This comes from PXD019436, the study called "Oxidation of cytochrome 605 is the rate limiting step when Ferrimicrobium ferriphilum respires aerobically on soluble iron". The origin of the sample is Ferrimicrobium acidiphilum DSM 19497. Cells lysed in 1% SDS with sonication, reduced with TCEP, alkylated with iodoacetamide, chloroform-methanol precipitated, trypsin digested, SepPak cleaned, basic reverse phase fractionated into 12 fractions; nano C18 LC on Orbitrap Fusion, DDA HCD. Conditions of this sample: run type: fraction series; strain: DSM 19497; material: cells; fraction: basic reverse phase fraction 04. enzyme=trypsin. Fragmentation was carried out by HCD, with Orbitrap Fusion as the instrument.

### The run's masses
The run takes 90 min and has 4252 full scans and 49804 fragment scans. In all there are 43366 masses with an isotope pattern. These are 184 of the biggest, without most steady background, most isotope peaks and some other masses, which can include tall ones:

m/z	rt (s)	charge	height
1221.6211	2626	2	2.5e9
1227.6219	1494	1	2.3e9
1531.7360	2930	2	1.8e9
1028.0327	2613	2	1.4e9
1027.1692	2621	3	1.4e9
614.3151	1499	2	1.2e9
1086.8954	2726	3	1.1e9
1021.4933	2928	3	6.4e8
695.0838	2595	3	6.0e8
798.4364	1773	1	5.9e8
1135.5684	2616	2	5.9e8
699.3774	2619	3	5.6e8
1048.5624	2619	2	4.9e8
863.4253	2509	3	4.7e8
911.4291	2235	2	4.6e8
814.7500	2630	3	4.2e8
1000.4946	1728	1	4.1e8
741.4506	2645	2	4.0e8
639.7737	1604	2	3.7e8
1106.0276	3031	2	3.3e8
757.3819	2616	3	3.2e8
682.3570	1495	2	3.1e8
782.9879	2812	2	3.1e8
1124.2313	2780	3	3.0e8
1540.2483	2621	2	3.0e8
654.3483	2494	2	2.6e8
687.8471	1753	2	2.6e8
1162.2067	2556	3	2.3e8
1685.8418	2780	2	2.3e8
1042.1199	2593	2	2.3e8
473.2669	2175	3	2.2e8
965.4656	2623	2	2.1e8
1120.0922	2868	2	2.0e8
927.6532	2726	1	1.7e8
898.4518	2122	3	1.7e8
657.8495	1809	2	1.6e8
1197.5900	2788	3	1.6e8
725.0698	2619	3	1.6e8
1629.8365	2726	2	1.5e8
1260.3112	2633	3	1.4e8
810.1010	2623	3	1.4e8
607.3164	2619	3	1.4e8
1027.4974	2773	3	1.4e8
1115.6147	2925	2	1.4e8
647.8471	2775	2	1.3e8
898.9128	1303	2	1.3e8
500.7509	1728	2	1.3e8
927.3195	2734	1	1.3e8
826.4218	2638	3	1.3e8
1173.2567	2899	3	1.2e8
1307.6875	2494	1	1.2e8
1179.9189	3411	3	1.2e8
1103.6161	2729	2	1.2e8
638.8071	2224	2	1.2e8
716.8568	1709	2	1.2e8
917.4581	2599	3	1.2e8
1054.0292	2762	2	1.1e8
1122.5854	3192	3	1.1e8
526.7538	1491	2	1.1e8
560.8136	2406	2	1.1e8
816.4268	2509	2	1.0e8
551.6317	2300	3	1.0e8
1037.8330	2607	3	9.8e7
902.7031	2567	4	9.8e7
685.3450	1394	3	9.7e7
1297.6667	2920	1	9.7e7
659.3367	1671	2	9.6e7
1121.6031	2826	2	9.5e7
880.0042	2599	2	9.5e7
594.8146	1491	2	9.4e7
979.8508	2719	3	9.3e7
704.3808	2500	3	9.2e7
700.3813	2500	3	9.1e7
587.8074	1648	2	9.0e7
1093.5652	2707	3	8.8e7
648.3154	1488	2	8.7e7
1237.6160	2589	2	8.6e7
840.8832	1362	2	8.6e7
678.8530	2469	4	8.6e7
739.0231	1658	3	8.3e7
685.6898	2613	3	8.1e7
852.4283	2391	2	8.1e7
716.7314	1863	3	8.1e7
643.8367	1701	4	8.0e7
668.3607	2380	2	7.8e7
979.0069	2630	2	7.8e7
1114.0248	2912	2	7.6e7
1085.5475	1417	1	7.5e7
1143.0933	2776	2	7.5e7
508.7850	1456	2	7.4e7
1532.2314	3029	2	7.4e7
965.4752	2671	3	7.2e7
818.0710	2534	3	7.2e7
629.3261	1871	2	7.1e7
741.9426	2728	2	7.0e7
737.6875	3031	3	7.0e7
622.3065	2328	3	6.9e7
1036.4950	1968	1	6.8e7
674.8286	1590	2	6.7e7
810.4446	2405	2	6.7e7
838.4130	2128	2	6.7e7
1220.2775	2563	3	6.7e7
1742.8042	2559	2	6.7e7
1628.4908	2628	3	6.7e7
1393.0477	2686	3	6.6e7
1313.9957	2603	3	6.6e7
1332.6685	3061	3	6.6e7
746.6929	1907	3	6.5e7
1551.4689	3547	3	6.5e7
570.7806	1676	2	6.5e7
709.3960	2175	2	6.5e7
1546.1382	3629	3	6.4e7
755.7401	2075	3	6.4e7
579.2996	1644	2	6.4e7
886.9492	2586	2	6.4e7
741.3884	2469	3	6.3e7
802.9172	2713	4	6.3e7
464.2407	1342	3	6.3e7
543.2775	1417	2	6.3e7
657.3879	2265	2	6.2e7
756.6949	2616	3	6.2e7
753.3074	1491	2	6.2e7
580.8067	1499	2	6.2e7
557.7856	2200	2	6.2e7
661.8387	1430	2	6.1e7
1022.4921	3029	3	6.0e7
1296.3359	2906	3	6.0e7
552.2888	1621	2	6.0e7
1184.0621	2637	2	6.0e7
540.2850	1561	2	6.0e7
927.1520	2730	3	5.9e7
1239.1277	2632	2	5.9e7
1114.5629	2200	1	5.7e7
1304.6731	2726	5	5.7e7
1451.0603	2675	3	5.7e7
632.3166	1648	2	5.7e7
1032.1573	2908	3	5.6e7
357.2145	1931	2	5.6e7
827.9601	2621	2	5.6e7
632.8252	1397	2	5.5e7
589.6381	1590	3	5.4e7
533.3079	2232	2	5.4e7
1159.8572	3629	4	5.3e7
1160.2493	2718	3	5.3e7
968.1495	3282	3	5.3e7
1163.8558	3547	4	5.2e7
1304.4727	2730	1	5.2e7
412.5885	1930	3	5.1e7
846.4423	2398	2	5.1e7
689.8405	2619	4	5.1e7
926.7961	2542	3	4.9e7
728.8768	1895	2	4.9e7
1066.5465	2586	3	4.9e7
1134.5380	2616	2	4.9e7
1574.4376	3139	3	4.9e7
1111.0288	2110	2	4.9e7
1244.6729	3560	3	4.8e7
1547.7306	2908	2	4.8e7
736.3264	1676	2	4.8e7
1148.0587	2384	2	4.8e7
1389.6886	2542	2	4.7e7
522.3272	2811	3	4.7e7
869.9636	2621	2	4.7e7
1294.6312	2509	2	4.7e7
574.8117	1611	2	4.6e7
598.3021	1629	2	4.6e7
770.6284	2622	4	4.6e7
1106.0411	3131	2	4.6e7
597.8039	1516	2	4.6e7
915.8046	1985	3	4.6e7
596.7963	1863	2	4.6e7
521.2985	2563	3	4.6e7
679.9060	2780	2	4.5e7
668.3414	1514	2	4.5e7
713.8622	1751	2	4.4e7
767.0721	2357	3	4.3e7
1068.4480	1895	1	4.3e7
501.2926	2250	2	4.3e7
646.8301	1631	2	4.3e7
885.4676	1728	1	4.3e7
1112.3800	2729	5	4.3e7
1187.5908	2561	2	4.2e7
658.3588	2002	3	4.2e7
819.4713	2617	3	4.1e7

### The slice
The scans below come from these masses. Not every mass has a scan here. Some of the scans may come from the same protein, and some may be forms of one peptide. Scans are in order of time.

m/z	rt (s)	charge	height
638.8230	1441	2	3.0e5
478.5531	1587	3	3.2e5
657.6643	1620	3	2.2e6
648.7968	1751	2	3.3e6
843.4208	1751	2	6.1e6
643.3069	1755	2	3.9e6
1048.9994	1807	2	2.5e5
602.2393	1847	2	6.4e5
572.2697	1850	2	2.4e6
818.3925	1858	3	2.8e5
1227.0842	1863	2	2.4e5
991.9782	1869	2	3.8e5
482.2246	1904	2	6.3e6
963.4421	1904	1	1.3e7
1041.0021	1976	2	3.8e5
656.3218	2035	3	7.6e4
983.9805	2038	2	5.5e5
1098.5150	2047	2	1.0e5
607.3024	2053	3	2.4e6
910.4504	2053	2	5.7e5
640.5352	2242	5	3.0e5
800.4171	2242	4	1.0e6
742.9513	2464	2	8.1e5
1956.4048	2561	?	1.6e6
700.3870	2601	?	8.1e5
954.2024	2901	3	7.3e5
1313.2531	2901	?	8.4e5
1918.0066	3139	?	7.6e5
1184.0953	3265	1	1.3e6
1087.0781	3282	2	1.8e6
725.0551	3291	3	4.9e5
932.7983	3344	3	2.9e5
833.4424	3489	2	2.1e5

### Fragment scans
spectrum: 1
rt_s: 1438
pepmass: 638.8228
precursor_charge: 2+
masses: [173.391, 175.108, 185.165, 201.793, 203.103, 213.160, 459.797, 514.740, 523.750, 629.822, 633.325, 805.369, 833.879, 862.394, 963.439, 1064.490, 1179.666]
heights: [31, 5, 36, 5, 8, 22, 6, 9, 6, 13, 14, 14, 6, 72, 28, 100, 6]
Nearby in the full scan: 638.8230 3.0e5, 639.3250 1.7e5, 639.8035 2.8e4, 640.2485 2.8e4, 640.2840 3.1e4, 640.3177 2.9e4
Sequence: LVTTGGDTELDR
How sure: probable
From: histidine kinase (cheA, A0A0D8FUG2)
Peak identities:
175.108  int. TT-CO
185.165  a2
203.103  int. TT
213.160  b2
523.750  y10-H2O++
629.822  p-H2O++
633.325  y5
805.369  y7
862.394  y8
963.439  y9
1064.490  y10

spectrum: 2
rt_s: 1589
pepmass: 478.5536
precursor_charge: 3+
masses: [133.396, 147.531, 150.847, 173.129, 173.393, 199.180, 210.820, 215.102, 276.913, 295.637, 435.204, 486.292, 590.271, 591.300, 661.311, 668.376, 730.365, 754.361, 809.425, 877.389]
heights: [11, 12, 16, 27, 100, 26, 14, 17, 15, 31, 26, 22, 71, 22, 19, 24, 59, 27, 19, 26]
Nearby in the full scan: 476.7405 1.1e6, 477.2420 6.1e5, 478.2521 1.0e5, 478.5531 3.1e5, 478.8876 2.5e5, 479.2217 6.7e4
Sequence: VDVGWSEAPEAHH
How sure: probable
From: Uncharacterized protein (FEAC_01460, A0A0D8FYK0)
Peak identities:
215.102  b2
295.637  y5++
435.204  int. PEAH
590.271  y5
661.311  y6
877.389  y8

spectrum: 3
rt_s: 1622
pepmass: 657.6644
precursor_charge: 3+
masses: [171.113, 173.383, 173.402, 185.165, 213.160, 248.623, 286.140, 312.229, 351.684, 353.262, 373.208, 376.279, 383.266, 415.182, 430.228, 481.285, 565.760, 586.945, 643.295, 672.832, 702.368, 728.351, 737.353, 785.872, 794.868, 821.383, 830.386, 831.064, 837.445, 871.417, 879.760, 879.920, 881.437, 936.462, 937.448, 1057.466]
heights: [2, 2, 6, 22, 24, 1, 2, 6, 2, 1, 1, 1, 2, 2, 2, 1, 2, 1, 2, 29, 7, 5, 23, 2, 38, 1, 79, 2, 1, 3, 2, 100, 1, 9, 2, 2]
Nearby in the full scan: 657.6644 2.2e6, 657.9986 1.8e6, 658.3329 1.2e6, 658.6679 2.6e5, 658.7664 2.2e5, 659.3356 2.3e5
Sequence: VLVADEPTSELDAGNRER
How sure: probable
From: Sulfate/thiosulfate import ATP-binding protein CysA (cysA1, A0A0D8FWU0)
Peak identities:
171.113  int. VA
185.165  a2
213.160  b2
286.140  int. VAD
312.229  b3
351.684  y6++
383.266  b4
415.182  int. VADE
643.295  int. PTSELD
672.832  y12++
702.368  y6
728.351  y13-H2O++
737.353  y13++
794.868  y14++
821.383  y15-H2O++
830.386  y15++
879.920  y16++
936.462  y17++

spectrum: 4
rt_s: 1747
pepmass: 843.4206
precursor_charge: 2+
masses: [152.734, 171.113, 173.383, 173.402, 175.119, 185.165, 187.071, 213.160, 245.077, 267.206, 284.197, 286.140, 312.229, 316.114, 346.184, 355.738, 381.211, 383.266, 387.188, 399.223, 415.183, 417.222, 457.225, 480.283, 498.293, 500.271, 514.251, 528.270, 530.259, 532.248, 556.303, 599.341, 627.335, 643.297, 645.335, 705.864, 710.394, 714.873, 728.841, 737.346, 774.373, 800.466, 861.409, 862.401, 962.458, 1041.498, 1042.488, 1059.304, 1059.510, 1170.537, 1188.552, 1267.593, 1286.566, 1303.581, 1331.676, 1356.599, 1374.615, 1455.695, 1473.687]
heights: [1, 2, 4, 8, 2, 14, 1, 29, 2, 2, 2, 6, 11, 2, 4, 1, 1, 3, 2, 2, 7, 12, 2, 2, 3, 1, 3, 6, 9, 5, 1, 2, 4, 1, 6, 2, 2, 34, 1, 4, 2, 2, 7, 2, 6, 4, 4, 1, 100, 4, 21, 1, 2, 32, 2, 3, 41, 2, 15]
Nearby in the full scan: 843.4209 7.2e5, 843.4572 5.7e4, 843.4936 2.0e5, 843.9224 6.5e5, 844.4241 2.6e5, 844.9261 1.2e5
Compared with scan 3, the neutral mass is about 285.14 Da lighter. Recurring here: scan 3's b2, b3 and b4. Shifted by that mass, divided by the ion's charge: that scan's y6 to 417.222 (y4 here), y12++ to 530.259 (y10++ here), y16++ to 737.346 (y14++ here).
Sequence: VLVADEPTSELDAGNR
How sure: confident
From: Sulfate/thiosulfate import ATP-binding protein CysA (cysA1, A0A0D8FWU0)
Peak identities:
171.113  int. VA
175.119  y1
185.165  a2
187.071  int. AD
213.160  b2
245.077  int. DE
284.197  int. LVA
286.140  int. VAD
312.229  b3
316.114  int. ADE
346.184  y3
383.266  b4
399.223  int. LVAD
415.183  int. VADE
417.222  y4
480.283  b5-H2O
498.293  b5
528.270  int. PTSEL
530.259  y10++
532.248  y5
599.341  a6
627.335  b6
643.297  int. PTSELD
645.335  y6
737.346  y14++
774.373  y7
861.409  y8
962.458  y9
1042.488  y10-NH3
1059.510  y10
1170.537  y11-H2O
1188.552  y11
1303.581  y12
1356.599  y13-H2O
1374.615  y13
1473.687  y14

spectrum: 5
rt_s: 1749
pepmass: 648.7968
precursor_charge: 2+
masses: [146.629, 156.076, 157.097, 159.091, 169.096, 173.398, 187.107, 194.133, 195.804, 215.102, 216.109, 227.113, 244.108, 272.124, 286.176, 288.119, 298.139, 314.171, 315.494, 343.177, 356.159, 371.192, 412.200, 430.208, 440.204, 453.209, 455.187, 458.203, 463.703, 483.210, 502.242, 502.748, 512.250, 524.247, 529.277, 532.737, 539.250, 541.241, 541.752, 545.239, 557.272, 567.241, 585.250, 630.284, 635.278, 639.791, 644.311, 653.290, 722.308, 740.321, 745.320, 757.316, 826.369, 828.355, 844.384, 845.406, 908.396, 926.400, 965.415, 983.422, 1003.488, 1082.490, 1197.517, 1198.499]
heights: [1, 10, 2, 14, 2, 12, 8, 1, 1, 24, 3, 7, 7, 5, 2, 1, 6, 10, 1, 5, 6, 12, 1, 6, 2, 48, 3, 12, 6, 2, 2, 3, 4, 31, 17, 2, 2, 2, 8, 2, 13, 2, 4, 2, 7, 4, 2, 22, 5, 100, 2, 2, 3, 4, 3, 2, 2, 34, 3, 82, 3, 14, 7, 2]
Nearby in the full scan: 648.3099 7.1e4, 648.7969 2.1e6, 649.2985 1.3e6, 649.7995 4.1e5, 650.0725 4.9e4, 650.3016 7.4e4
Compared with scan 2, this peptide measures about 137.06 Da lighter. Recurring here: that scan's b2. Shifted by that mass: that scan's y5 to 453.209 (y4 here), y6 to 524.247 (y5 here), y8 to 740.321 (y7 here).
Sequence: VDVGWSEAPEAH
How sure: confident
From: Uncharacterized protein (FEAC_01460, A0A0D8FYK0)
Peak identities:
156.076  y1
157.097  int. VG
159.091  immonium W
169.096  int. AP
187.107  a2
215.102  b2
227.113  y2
244.108  int. GW
272.124  int. DVG
286.176  a3
288.119  int. SEA
298.139  int. EAP
314.171  b3
343.177  int. VGW
356.159  y3
371.192  b4
430.208  int. VGWS
453.209  y4
458.203  int. DVGW
463.703  y8++
483.210  y9-H2O++
524.247  y5
529.277  a5
541.752  y10++
557.272  b5
635.278  y6-H2O
639.791  p-H2O++
653.290  y6
722.308  y7-H2O
740.321  y7
826.369  b8-H2O
844.384  b8
908.396  y8-H2O
926.400  y8
965.415  y9-H2O
983.422  y9
1082.490  y10
1197.517  y11

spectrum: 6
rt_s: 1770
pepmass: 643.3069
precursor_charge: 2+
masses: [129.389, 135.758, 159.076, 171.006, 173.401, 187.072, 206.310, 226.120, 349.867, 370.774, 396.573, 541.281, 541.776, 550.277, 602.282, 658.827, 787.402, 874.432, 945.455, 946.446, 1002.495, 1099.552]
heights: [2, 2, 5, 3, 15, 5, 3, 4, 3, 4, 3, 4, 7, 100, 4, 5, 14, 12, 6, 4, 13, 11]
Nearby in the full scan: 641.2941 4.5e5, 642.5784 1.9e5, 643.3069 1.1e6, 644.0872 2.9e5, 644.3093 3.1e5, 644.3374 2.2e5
Sequence: GEPGASPEWLDK
How sure: probable
From: Phosphoribosylaminoimidazole-succinocarboxamide synthase (purC2, A0A0D8FVF3)
Peak identities:
159.076  a2
187.072  b2
226.120  int. PGA
541.281  y10-H2O++
550.277  y10++
787.402  y6
874.432  y7
945.455  y8
1002.495  y9
1099.552  y10

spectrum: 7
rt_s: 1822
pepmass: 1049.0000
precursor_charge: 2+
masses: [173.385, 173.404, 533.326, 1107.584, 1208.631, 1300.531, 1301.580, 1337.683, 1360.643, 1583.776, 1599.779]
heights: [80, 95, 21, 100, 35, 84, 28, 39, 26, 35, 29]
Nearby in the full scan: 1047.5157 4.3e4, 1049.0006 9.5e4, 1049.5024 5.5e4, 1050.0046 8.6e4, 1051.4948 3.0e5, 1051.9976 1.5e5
Sequence: NDGGAVM(ox)VETPEGPQPVEVR
How sure: possible
From: Uncharacterized protein (FEAC_01460, A0A0D8FYK0), if the peptide is right
Peak identities:
1107.584  y10
1208.631  y11
1337.683  y12
1583.776  y14

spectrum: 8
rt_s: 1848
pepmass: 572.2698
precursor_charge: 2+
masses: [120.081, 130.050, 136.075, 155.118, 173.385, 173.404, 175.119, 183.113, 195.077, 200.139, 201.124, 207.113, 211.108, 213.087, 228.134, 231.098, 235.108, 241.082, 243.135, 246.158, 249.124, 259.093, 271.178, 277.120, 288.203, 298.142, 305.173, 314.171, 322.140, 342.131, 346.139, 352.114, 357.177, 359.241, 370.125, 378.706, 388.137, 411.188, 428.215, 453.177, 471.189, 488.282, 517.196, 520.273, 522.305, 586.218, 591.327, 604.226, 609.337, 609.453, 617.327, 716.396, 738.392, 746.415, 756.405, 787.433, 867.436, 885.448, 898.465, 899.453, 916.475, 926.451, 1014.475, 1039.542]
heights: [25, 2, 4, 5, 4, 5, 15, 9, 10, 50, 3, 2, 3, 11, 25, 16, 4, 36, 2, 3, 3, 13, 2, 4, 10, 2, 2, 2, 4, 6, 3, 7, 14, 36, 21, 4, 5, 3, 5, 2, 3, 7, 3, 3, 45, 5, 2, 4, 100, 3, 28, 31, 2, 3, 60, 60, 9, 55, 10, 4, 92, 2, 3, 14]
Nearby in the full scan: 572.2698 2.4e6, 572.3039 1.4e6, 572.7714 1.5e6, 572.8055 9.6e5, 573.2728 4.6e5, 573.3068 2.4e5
Sequence: not identified

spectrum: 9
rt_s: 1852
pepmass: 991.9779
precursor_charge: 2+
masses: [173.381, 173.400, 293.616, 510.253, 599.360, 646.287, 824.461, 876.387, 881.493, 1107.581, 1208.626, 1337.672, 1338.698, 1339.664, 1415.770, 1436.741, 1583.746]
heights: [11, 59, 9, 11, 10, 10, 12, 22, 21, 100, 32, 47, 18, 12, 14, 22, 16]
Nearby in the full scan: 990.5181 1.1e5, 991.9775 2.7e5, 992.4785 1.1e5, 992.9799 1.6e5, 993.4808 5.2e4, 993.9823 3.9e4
Sequence: DGGAVM(ox)VETPEGPQPVEVR
How sure: probable
From: Uncharacterized protein (FEAC_01460, A0A0D8FYK0)
Peak identities:
599.360  y5
646.287  b7
824.461  y7
876.387  b9
881.493  y8
1107.581  y10
1208.626  y11
1337.672  y12
1436.741  y13

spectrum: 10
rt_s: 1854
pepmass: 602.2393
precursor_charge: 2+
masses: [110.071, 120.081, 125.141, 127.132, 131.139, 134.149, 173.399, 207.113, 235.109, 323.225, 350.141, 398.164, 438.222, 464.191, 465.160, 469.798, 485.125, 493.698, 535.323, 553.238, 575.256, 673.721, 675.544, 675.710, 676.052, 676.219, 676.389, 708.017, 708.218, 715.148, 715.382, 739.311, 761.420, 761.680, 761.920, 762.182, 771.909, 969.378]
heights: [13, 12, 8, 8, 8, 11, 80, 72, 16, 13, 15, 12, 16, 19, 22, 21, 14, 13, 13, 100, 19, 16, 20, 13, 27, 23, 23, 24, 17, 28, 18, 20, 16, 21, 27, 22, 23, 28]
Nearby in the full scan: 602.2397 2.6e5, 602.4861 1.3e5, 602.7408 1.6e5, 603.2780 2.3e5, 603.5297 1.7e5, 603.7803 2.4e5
Sequence: SFDDWPGGHDA
How sure: likely
From: Phosphoribosylaminoimidazole-succinocarboxamide synthase (purC2, A0A0D8FVF3), if the peptide is right
Peak identities:
110.071  immonium H
120.081  immonium F
207.113  a2
235.109  b2
350.141  b3
464.191  int. PGGHD
465.160  b4
553.238  y6
739.311  y7
969.378  y9

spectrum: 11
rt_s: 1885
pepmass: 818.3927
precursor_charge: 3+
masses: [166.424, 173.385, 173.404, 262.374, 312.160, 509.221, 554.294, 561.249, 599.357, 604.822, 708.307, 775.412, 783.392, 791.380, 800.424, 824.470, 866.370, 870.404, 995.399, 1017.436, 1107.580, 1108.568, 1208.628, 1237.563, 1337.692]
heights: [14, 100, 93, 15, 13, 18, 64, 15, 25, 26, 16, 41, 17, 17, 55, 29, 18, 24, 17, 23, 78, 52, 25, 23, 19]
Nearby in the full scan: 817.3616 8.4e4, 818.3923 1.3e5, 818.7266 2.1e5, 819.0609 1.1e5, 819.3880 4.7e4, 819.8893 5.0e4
Relative to scan 9, the neutral mass is about 470.22 Da heavier. The peaks in common include scan 9's y5, y7, y10, y11 and y12.
Sequence: LQDNDGGAVM(ox)VETPEGPQPVEVR
How sure: probable
From: Uncharacterized protein (FEAC_01460, A0A0D8FYK0)
Peak identities:
554.294  y10++
599.357  y5
604.822  y11++
783.392  y14-H2O++
824.470  y7
870.404  b9
1017.436  b10
1107.580  y10
1208.628  y11
1337.692  y12

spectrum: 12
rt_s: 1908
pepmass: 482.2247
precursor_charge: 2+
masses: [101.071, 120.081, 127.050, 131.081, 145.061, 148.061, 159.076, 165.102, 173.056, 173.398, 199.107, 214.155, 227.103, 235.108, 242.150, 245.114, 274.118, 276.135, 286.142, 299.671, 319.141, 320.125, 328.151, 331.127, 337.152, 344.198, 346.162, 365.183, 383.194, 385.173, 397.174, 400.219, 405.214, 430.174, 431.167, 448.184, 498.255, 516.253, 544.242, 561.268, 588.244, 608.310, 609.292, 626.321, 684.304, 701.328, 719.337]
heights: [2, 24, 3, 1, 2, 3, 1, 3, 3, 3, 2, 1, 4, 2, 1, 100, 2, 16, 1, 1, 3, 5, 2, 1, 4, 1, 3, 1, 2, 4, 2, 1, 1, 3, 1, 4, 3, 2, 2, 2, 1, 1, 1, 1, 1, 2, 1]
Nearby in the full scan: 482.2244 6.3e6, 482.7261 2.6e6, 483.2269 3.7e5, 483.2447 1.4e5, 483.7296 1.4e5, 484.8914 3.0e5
Sequence: GDFQIGTPE
How sure: confident
From: Uncharacterized protein (FEAC_01460, A0A0D8FYK0)
Peak identities:
101.071  immonium Q
120.081  immonium F
131.081  int. GT-CO
145.061  a2
148.061  y1
159.076  int. GT
173.056  b2
199.107  int. TP
214.155  int. QI-CO
227.103  y2-H2O
242.150  int. QI
245.114  y2
276.135  int. FQ
320.125  b3
328.151  y3-H2O
346.162  y3
385.173  y4-H2O
400.219  int. QIGT
430.174  b4-H2O
448.184  b4
498.255  y5-H2O
544.242  b5-NH3
561.268  b5
626.321  y6-H2O
701.328  b7-H2O
719.337  b7

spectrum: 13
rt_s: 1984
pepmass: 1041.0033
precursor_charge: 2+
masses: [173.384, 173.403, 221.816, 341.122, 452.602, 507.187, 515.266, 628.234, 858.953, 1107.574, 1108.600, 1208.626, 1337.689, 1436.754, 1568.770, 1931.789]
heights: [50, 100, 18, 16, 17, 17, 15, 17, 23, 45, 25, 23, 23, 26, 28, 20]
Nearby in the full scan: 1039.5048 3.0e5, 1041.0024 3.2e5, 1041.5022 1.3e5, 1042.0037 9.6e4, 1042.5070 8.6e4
Compared with scan 9, this peptide measures about 98.05 Da heavier. Shared peaks include that scan's y10, y11, y12 and y13.
Sequence: NDGGAVMVETPEGPQPVEVR
How sure: possible
From: Uncharacterized protein (FEAC_01460, A0A0D8FYK0), if the peptide is right
Peak identities:
628.234  b7-NH3
1107.574  y10
1208.626  y11
1337.689  y12
1436.754  y13

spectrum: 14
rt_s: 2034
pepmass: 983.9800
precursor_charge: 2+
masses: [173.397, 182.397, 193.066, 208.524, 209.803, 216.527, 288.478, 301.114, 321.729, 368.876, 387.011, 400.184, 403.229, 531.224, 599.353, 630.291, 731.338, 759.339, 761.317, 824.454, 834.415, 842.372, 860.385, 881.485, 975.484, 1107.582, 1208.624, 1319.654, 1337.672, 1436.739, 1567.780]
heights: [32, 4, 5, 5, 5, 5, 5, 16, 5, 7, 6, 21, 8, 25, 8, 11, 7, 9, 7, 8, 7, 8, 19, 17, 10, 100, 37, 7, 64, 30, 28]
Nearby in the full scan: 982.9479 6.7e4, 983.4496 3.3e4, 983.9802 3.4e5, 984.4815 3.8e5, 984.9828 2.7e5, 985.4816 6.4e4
Relative to scan 9, the neutral mass is about 16.00 Da lighter. Recurring here: scan 9's y5, y7, y8, y10, y11, y12 and y13. Moved by the same mass: that scan's b7 to 630.291, b9 to 860.385.
Sequence: DGGAVMVETPEGPQPVEVR
How sure: confident
From: Uncharacterized protein (FEAC_01460, A0A0D8FYK0)
Peak identities:
301.114  b4
400.184  b5
403.229  y3
531.224  b6
599.353  y5
630.291  b7
731.338  a8
759.339  b8
824.454  y7
842.372  b9-H2O
860.385  b9
881.485  y8
1107.582  y10
1208.624  y11
1319.654  y12-H2O
1337.672  y12
1436.739  y13
1567.780  y14

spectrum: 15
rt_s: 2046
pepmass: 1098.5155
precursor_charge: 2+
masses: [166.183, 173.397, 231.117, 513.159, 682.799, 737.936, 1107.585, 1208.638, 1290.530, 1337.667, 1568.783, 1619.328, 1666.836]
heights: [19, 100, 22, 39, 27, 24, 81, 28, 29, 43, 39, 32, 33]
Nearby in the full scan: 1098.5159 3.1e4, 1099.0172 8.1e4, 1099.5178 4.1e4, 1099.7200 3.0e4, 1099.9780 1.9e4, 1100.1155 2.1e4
Compared with scan 14, the neutral mass is about 229.07 Da heavier. The peaks in common include that scan's y10, y11 and y12.
Sequence: DNDGGAVMVETPEGPQPVEVR
How sure: possible
From: Uncharacterized protein (FEAC_01460, A0A0D8FYK0), if the peptide is right
Peak identities:
231.117  int. VM
513.159  b6-NH3
1107.585  y10
1208.638  y11
1337.667  y12
1666.836  y15

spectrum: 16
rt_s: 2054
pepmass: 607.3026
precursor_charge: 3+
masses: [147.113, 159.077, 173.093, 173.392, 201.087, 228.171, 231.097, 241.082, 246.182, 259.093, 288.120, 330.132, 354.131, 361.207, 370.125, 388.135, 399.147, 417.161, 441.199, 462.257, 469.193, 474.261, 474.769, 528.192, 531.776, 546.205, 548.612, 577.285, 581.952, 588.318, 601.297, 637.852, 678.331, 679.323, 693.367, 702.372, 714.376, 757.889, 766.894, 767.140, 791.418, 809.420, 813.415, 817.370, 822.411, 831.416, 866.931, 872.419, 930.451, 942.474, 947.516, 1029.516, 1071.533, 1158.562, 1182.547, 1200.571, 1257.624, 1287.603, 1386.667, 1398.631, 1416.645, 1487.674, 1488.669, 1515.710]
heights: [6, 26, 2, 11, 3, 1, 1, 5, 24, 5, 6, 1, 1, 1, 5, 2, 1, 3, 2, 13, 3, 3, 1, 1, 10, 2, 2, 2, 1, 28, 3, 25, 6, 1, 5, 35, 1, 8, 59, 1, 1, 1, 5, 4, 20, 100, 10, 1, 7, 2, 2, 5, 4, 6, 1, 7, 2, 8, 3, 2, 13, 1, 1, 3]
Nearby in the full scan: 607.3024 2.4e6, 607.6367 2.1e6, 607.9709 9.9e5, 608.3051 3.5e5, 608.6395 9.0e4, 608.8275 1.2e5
Sequence: SAEEEVLDRITDTDVK
How sure: confident
From: RNA polymerase sigma factor (sigR, A0A0D8FUK9)
Peak identities:
147.113  y1
159.077  b2
173.093  int. AE-CO
201.087  int. AE
228.171  y2-H2O
231.097  int. EE-CO
241.082  int. EE-H2O
246.182  y2
259.093  int. EE
288.120  b3
330.132  int. AEE
361.207  y3
370.125  int. EEE-H2O
388.135  int. EEE
399.147  b4-H2O
417.161  b4
462.257  y4
474.261  y8++
528.192  b5-H2O
531.776  y9++
546.205  b5
577.285  y5
588.318  y10++
601.297  p-H2O+++
637.852  y11++
678.331  y6
693.367  y12-H2O++
702.372  y12++
757.889  y13-H2O++
766.894  y13++
791.418  y7
822.411  y14-H2O++
831.416  y14++
866.931  y15++
947.516  y8

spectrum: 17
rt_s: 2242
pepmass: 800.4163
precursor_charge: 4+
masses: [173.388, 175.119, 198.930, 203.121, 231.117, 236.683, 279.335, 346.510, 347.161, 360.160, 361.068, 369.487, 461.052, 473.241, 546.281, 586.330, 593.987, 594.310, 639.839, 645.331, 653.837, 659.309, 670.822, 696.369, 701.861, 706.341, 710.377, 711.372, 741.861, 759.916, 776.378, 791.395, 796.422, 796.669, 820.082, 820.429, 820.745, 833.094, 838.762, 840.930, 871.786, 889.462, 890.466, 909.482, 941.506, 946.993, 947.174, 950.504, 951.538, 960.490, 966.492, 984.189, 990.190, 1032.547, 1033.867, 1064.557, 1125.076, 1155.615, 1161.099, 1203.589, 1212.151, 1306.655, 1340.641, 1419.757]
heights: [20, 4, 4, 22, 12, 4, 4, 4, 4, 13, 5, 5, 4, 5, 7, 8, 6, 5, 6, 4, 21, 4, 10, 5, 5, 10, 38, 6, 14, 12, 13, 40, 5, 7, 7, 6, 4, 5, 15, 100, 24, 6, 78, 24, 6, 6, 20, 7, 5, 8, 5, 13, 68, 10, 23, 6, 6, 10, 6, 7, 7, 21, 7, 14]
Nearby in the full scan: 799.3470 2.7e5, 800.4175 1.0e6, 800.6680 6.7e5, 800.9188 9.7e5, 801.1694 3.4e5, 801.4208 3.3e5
Sequence: VMELLVGHANAGNLVVVAAHDQAITEYAHR
How sure: confident
From: Sulfate/thiosulfate import ATP-binding protein CysA (cysA1, A0A0D8FWU0)
Peak identities:
175.119  y1
203.121  a2
231.117  b2
360.160  b3
473.241  b4
546.281  y4
586.330  b5
593.987  y16+++
645.331  b13-NH3++
653.837  b13++
670.822  y11++
701.861  b14-NH3++
706.341  y12++
710.377  b14++
741.861  y13++
759.916  b15++
776.378  y6
791.395  y14++
838.762  y24+++
840.930  y15++
871.786  y25+++
889.462  y7
890.466  y16++
909.482  y26+++
946.993  y17++
947.174  y27+++
950.504  b9
960.490  y8
990.190  y28+++
1032.547  y19++
1033.867  y29+++
1064.557  b10
1125.076  y21++
1155.615  b23++
1203.589  y10
1212.151  b24++
1306.655  b13
1340.641  y11
1419.757  b14

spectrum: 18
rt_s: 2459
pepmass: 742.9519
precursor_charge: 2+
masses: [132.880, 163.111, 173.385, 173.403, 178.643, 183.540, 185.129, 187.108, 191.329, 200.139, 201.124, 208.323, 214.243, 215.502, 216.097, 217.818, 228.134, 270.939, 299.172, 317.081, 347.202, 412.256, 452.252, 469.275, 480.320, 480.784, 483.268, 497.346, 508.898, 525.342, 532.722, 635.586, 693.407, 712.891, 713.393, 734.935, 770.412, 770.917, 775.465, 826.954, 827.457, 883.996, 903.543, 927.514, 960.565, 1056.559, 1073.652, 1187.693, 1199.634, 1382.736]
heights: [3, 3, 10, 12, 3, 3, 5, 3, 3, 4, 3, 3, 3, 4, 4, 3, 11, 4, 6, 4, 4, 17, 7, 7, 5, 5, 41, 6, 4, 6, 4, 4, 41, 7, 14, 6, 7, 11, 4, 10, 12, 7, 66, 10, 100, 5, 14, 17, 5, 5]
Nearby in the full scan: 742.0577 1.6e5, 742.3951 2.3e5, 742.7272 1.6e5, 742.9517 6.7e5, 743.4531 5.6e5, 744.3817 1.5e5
Sequence: LAINLGPLPLPPGGR
How sure: confident
From: Uncharacterized protein (FEAC_01460, A0A0D8FYK0)
Peak identities:
185.129  b2
200.139  int. IN-CO
228.134  int. IN
299.172  int. AIN
412.256  b4
480.784  y10++
483.268  y5
497.346  a5
525.342  b5
693.407  y7
903.543  y9
960.565  y10
1073.652  y11
1187.693  y12

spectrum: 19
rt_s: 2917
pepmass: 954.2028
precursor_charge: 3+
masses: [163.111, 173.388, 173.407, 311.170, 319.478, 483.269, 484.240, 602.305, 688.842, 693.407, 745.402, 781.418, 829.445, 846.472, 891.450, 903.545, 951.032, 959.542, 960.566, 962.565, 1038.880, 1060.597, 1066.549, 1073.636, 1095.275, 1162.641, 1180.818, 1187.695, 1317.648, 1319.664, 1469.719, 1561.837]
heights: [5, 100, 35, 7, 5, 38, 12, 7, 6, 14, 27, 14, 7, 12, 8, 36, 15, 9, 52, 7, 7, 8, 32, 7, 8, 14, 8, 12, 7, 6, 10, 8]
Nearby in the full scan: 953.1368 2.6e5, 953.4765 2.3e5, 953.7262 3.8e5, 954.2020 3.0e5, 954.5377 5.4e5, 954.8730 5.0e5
Compared with scan 18, this peptide measures about 1375.70 Da heavier. Shared peaks include scan 18's y5, y7, y9, y10 and y12.
Sequence: TPEGVPLGSDIPVNLAINLGPLPLPPGGR
How sure: probable
From: Uncharacterized protein (FEAC_01460, A0A0D8FYK0)
Peak identities:
311.170  int. PVN
483.269  y5
484.240  b5
693.407  y7
903.545  y9
960.566  y10
1066.549  b11
1187.695  y12

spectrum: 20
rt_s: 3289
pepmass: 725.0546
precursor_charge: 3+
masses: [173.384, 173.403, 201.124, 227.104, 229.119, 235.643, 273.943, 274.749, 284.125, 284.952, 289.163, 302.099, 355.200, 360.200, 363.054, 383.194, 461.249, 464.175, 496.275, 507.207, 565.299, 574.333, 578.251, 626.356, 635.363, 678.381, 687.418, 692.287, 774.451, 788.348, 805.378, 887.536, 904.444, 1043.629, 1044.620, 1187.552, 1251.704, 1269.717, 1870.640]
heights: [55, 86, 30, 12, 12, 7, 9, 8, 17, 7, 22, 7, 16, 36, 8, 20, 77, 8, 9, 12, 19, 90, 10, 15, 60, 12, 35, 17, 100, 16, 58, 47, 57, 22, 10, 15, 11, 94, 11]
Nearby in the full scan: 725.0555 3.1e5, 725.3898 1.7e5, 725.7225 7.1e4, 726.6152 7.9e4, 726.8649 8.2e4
Sequence: DLYDANLVPEGVLSLLTAGGR
How sure: confident
From: 3,4-dehydroadipyl-CoA semialdehyde dehydrogenase (boxD, A0A0D8FS84)
Peak identities:
201.124  a2
227.104  int. PE
229.119  b2
284.125  int. PEG
289.163  y3
360.200  y4
383.194  int. VPEG
461.249  y5
507.207  b4
574.333  y6
578.251  b5
626.356  y13-H2O++
635.363  y13++
687.418  y7
692.287  b6
774.451  y8
788.348  b7-NH3
805.378  b7
887.536  y9
904.444  b8
1043.629  y11
1187.552  b11
1251.704  y13-H2O
1269.717  y13

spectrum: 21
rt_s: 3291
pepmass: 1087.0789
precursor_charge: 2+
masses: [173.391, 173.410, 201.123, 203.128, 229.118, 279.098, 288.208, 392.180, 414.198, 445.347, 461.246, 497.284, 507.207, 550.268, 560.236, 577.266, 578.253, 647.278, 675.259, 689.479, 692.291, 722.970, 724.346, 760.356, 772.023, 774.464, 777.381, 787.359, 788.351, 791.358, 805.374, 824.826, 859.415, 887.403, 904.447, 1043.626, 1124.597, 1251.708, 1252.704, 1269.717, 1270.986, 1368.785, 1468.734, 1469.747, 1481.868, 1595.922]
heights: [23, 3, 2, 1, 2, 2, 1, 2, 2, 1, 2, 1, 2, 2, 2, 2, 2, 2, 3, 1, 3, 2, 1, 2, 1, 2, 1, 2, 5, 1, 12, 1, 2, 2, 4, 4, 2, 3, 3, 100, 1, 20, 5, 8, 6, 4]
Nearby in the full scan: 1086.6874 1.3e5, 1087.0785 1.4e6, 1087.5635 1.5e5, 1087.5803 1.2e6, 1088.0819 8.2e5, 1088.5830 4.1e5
Same neutral mass as scan 20, in a different charge state and at about the same time. The peaks in common include that scan's b4, b5, b6, b7, b8, y5, y11 and y13.
Sequence: DLYDANLVPEGVLSLLTAGGR
How sure: probable
From: 3,4-dehydroadipyl-CoA semialdehyde dehydrogenase (boxD, A0A0D8FS84)
Peak identities:
201.123  a2
229.118  b2
279.098  int. YD
392.180  b3
414.198  int. DANL
461.246  y5
507.207  b4
560.236  b5-H2O
578.253  b5
675.259  b6-NH3
692.291  b6
777.381  a7
787.359  b7-H2O
788.351  b7-NH3
805.374  b7
904.447  b8
1043.626  y11
1251.708  y13-H2O
1252.704  y13-NH3
1269.717  y13
1368.785  y14
1468.734  b14-H2O
1469.747  b14-H2O isotope
1481.868  y15
1595.922  y16

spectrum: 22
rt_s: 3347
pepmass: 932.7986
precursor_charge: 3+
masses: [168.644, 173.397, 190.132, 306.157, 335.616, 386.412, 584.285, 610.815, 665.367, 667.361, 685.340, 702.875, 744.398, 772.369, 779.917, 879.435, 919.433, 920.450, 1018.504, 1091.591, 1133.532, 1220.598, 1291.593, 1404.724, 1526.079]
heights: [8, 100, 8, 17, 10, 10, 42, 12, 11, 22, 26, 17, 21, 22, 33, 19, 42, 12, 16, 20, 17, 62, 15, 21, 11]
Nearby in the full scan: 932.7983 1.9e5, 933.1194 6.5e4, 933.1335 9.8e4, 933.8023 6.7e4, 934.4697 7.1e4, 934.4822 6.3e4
Sequence: IGVM(ox)YLGELVELATASDVFSTPAHPY
How sure: probable
From: Glutathione import ATP-binding protein GsiA (gsiA1, A0A0D8FYT6)
Peak identities:
306.157  int. PAH
584.285  y5
685.340  y6
772.369  y7
879.435  b8
919.433  y8
1018.504  y9
1091.591  b10
1133.532  y10
1291.593  y12
1404.724  b13

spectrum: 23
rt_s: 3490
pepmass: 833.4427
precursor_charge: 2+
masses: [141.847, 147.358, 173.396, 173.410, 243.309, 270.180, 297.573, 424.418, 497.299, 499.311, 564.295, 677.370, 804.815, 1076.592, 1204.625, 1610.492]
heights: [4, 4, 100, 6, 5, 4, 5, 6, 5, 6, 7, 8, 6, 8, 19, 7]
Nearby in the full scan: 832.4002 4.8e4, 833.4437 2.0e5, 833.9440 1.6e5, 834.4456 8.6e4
Sequence: IGVMYLGELVELATAS
How sure: probable
From: Glutathione import ATP-binding protein GsiA (gsiA1, A0A0D8FYT6)
Peak identities:
270.180  b3
564.295  b5
677.370  b6
1204.625  b11

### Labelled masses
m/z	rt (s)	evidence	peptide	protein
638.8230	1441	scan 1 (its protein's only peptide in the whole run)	LVTTGGDTELDR	cheA (rests on one peptide)
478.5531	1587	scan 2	VDVGWSEAPEAHH	Uncharacterized protein (A0A0D8FYK0)
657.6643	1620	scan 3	VLVADEPTSELDAGNRER	cysA1
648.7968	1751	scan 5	VDVGWSEAPEAH	Uncharacterized protein (A0A0D8FYK0)
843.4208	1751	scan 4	VLVADEPTSELDAGNR	cysA1
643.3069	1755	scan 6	GEPGASPEWLDK	purC2
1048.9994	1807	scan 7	NDGGAVM(ox)VETPEGPQPVEVR (uncertain)	Uncharacterized protein (A0A0D8FYK0), if the peptide is right
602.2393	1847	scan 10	SFDDWPGGHDA (uncertain)	purC2, if the peptide is right
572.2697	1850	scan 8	not assigned	-
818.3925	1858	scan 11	LQDNDGGAVM(ox)VETPEGPQPVEVR	Uncharacterized protein (A0A0D8FYK0)
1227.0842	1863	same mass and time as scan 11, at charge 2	LQDNDGGAVM(ox)VETPEGPQPVEVR	Uncharacterized protein (A0A0D8FYK0)
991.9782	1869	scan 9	DGGAVM(ox)VETPEGPQPVEVR	Uncharacterized protein (A0A0D8FYK0)
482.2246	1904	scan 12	GDFQIGTPE	Uncharacterized protein (A0A0D8FYK0)
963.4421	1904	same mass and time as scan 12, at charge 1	GDFQIGTPE	Uncharacterized protein (A0A0D8FYK0)
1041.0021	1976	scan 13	NDGGAVMVETPEGPQPVEVR (uncertain)	Uncharacterized protein (A0A0D8FYK0), if the peptide is right
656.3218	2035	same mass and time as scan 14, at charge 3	DGGAVMVETPEGPQPVEVR	Uncharacterized protein (A0A0D8FYK0)
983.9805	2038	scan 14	DGGAVMVETPEGPQPVEVR	Uncharacterized protein (A0A0D8FYK0)
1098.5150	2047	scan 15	DNDGGAVMVETPEGPQPVEVR (uncertain)	Uncharacterized protein (A0A0D8FYK0), if the peptide is right
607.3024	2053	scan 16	SAEEEVLDRITDTDVK	sigR
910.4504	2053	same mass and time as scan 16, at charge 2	SAEEEVLDRITDTDVK	sigR
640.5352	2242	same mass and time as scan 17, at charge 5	VMELLVGHANAGNLVVVAAHDQAITEYAHR	cysA1
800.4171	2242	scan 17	VMELLVGHANAGNLVVVAAHDQAITEYAHR	cysA1
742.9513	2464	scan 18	LAINLGPLPLPPGGR	Uncharacterized protein (A0A0D8FYK0)
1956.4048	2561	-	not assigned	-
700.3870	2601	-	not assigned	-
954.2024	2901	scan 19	TPEGVPLGSDIPVNLAINLGPLPLPPGGR	Uncharacterized protein (A0A0D8FYK0)
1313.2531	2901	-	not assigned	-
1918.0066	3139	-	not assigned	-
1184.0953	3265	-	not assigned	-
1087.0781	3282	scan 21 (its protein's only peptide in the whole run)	DLYDANLVPEGVLSLLTAGGR	boxD (rests on one peptide)
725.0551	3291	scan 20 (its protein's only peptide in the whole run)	DLYDANLVPEGVLSLLTAGGR	boxD (rests on one peptide)
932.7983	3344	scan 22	IGVM(ox)YLGELVELATASDVFSTPAHPY	gsiA1
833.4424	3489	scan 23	IGVMYLGELVELATAS	gsiA1

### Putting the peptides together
- Scans 2, 5, 9, 11, 12, 14, 18 and 19: 7 peptides of Uncharacterized protein (FEAC_01460, A0A0D8FYK0). These scans cover residues 15-27 and 32-89 of its 134 residues. Scans 7, 13 and 15 may belong here too.
- Scans 3, 4 and 17: 3 peptides of Sulfate/thiosulfate import ATP-binding protein CysA (cysA1, A0A0D8FWU0). These scans cover residues 155-202 of its 216 residues.
- Scans 22 and 23: 2 peptides of Glutathione import ATP-binding protein GsiA (gsiA1, A0A0D8FYT6). These scans cover residues 565-590 of its 682 residues.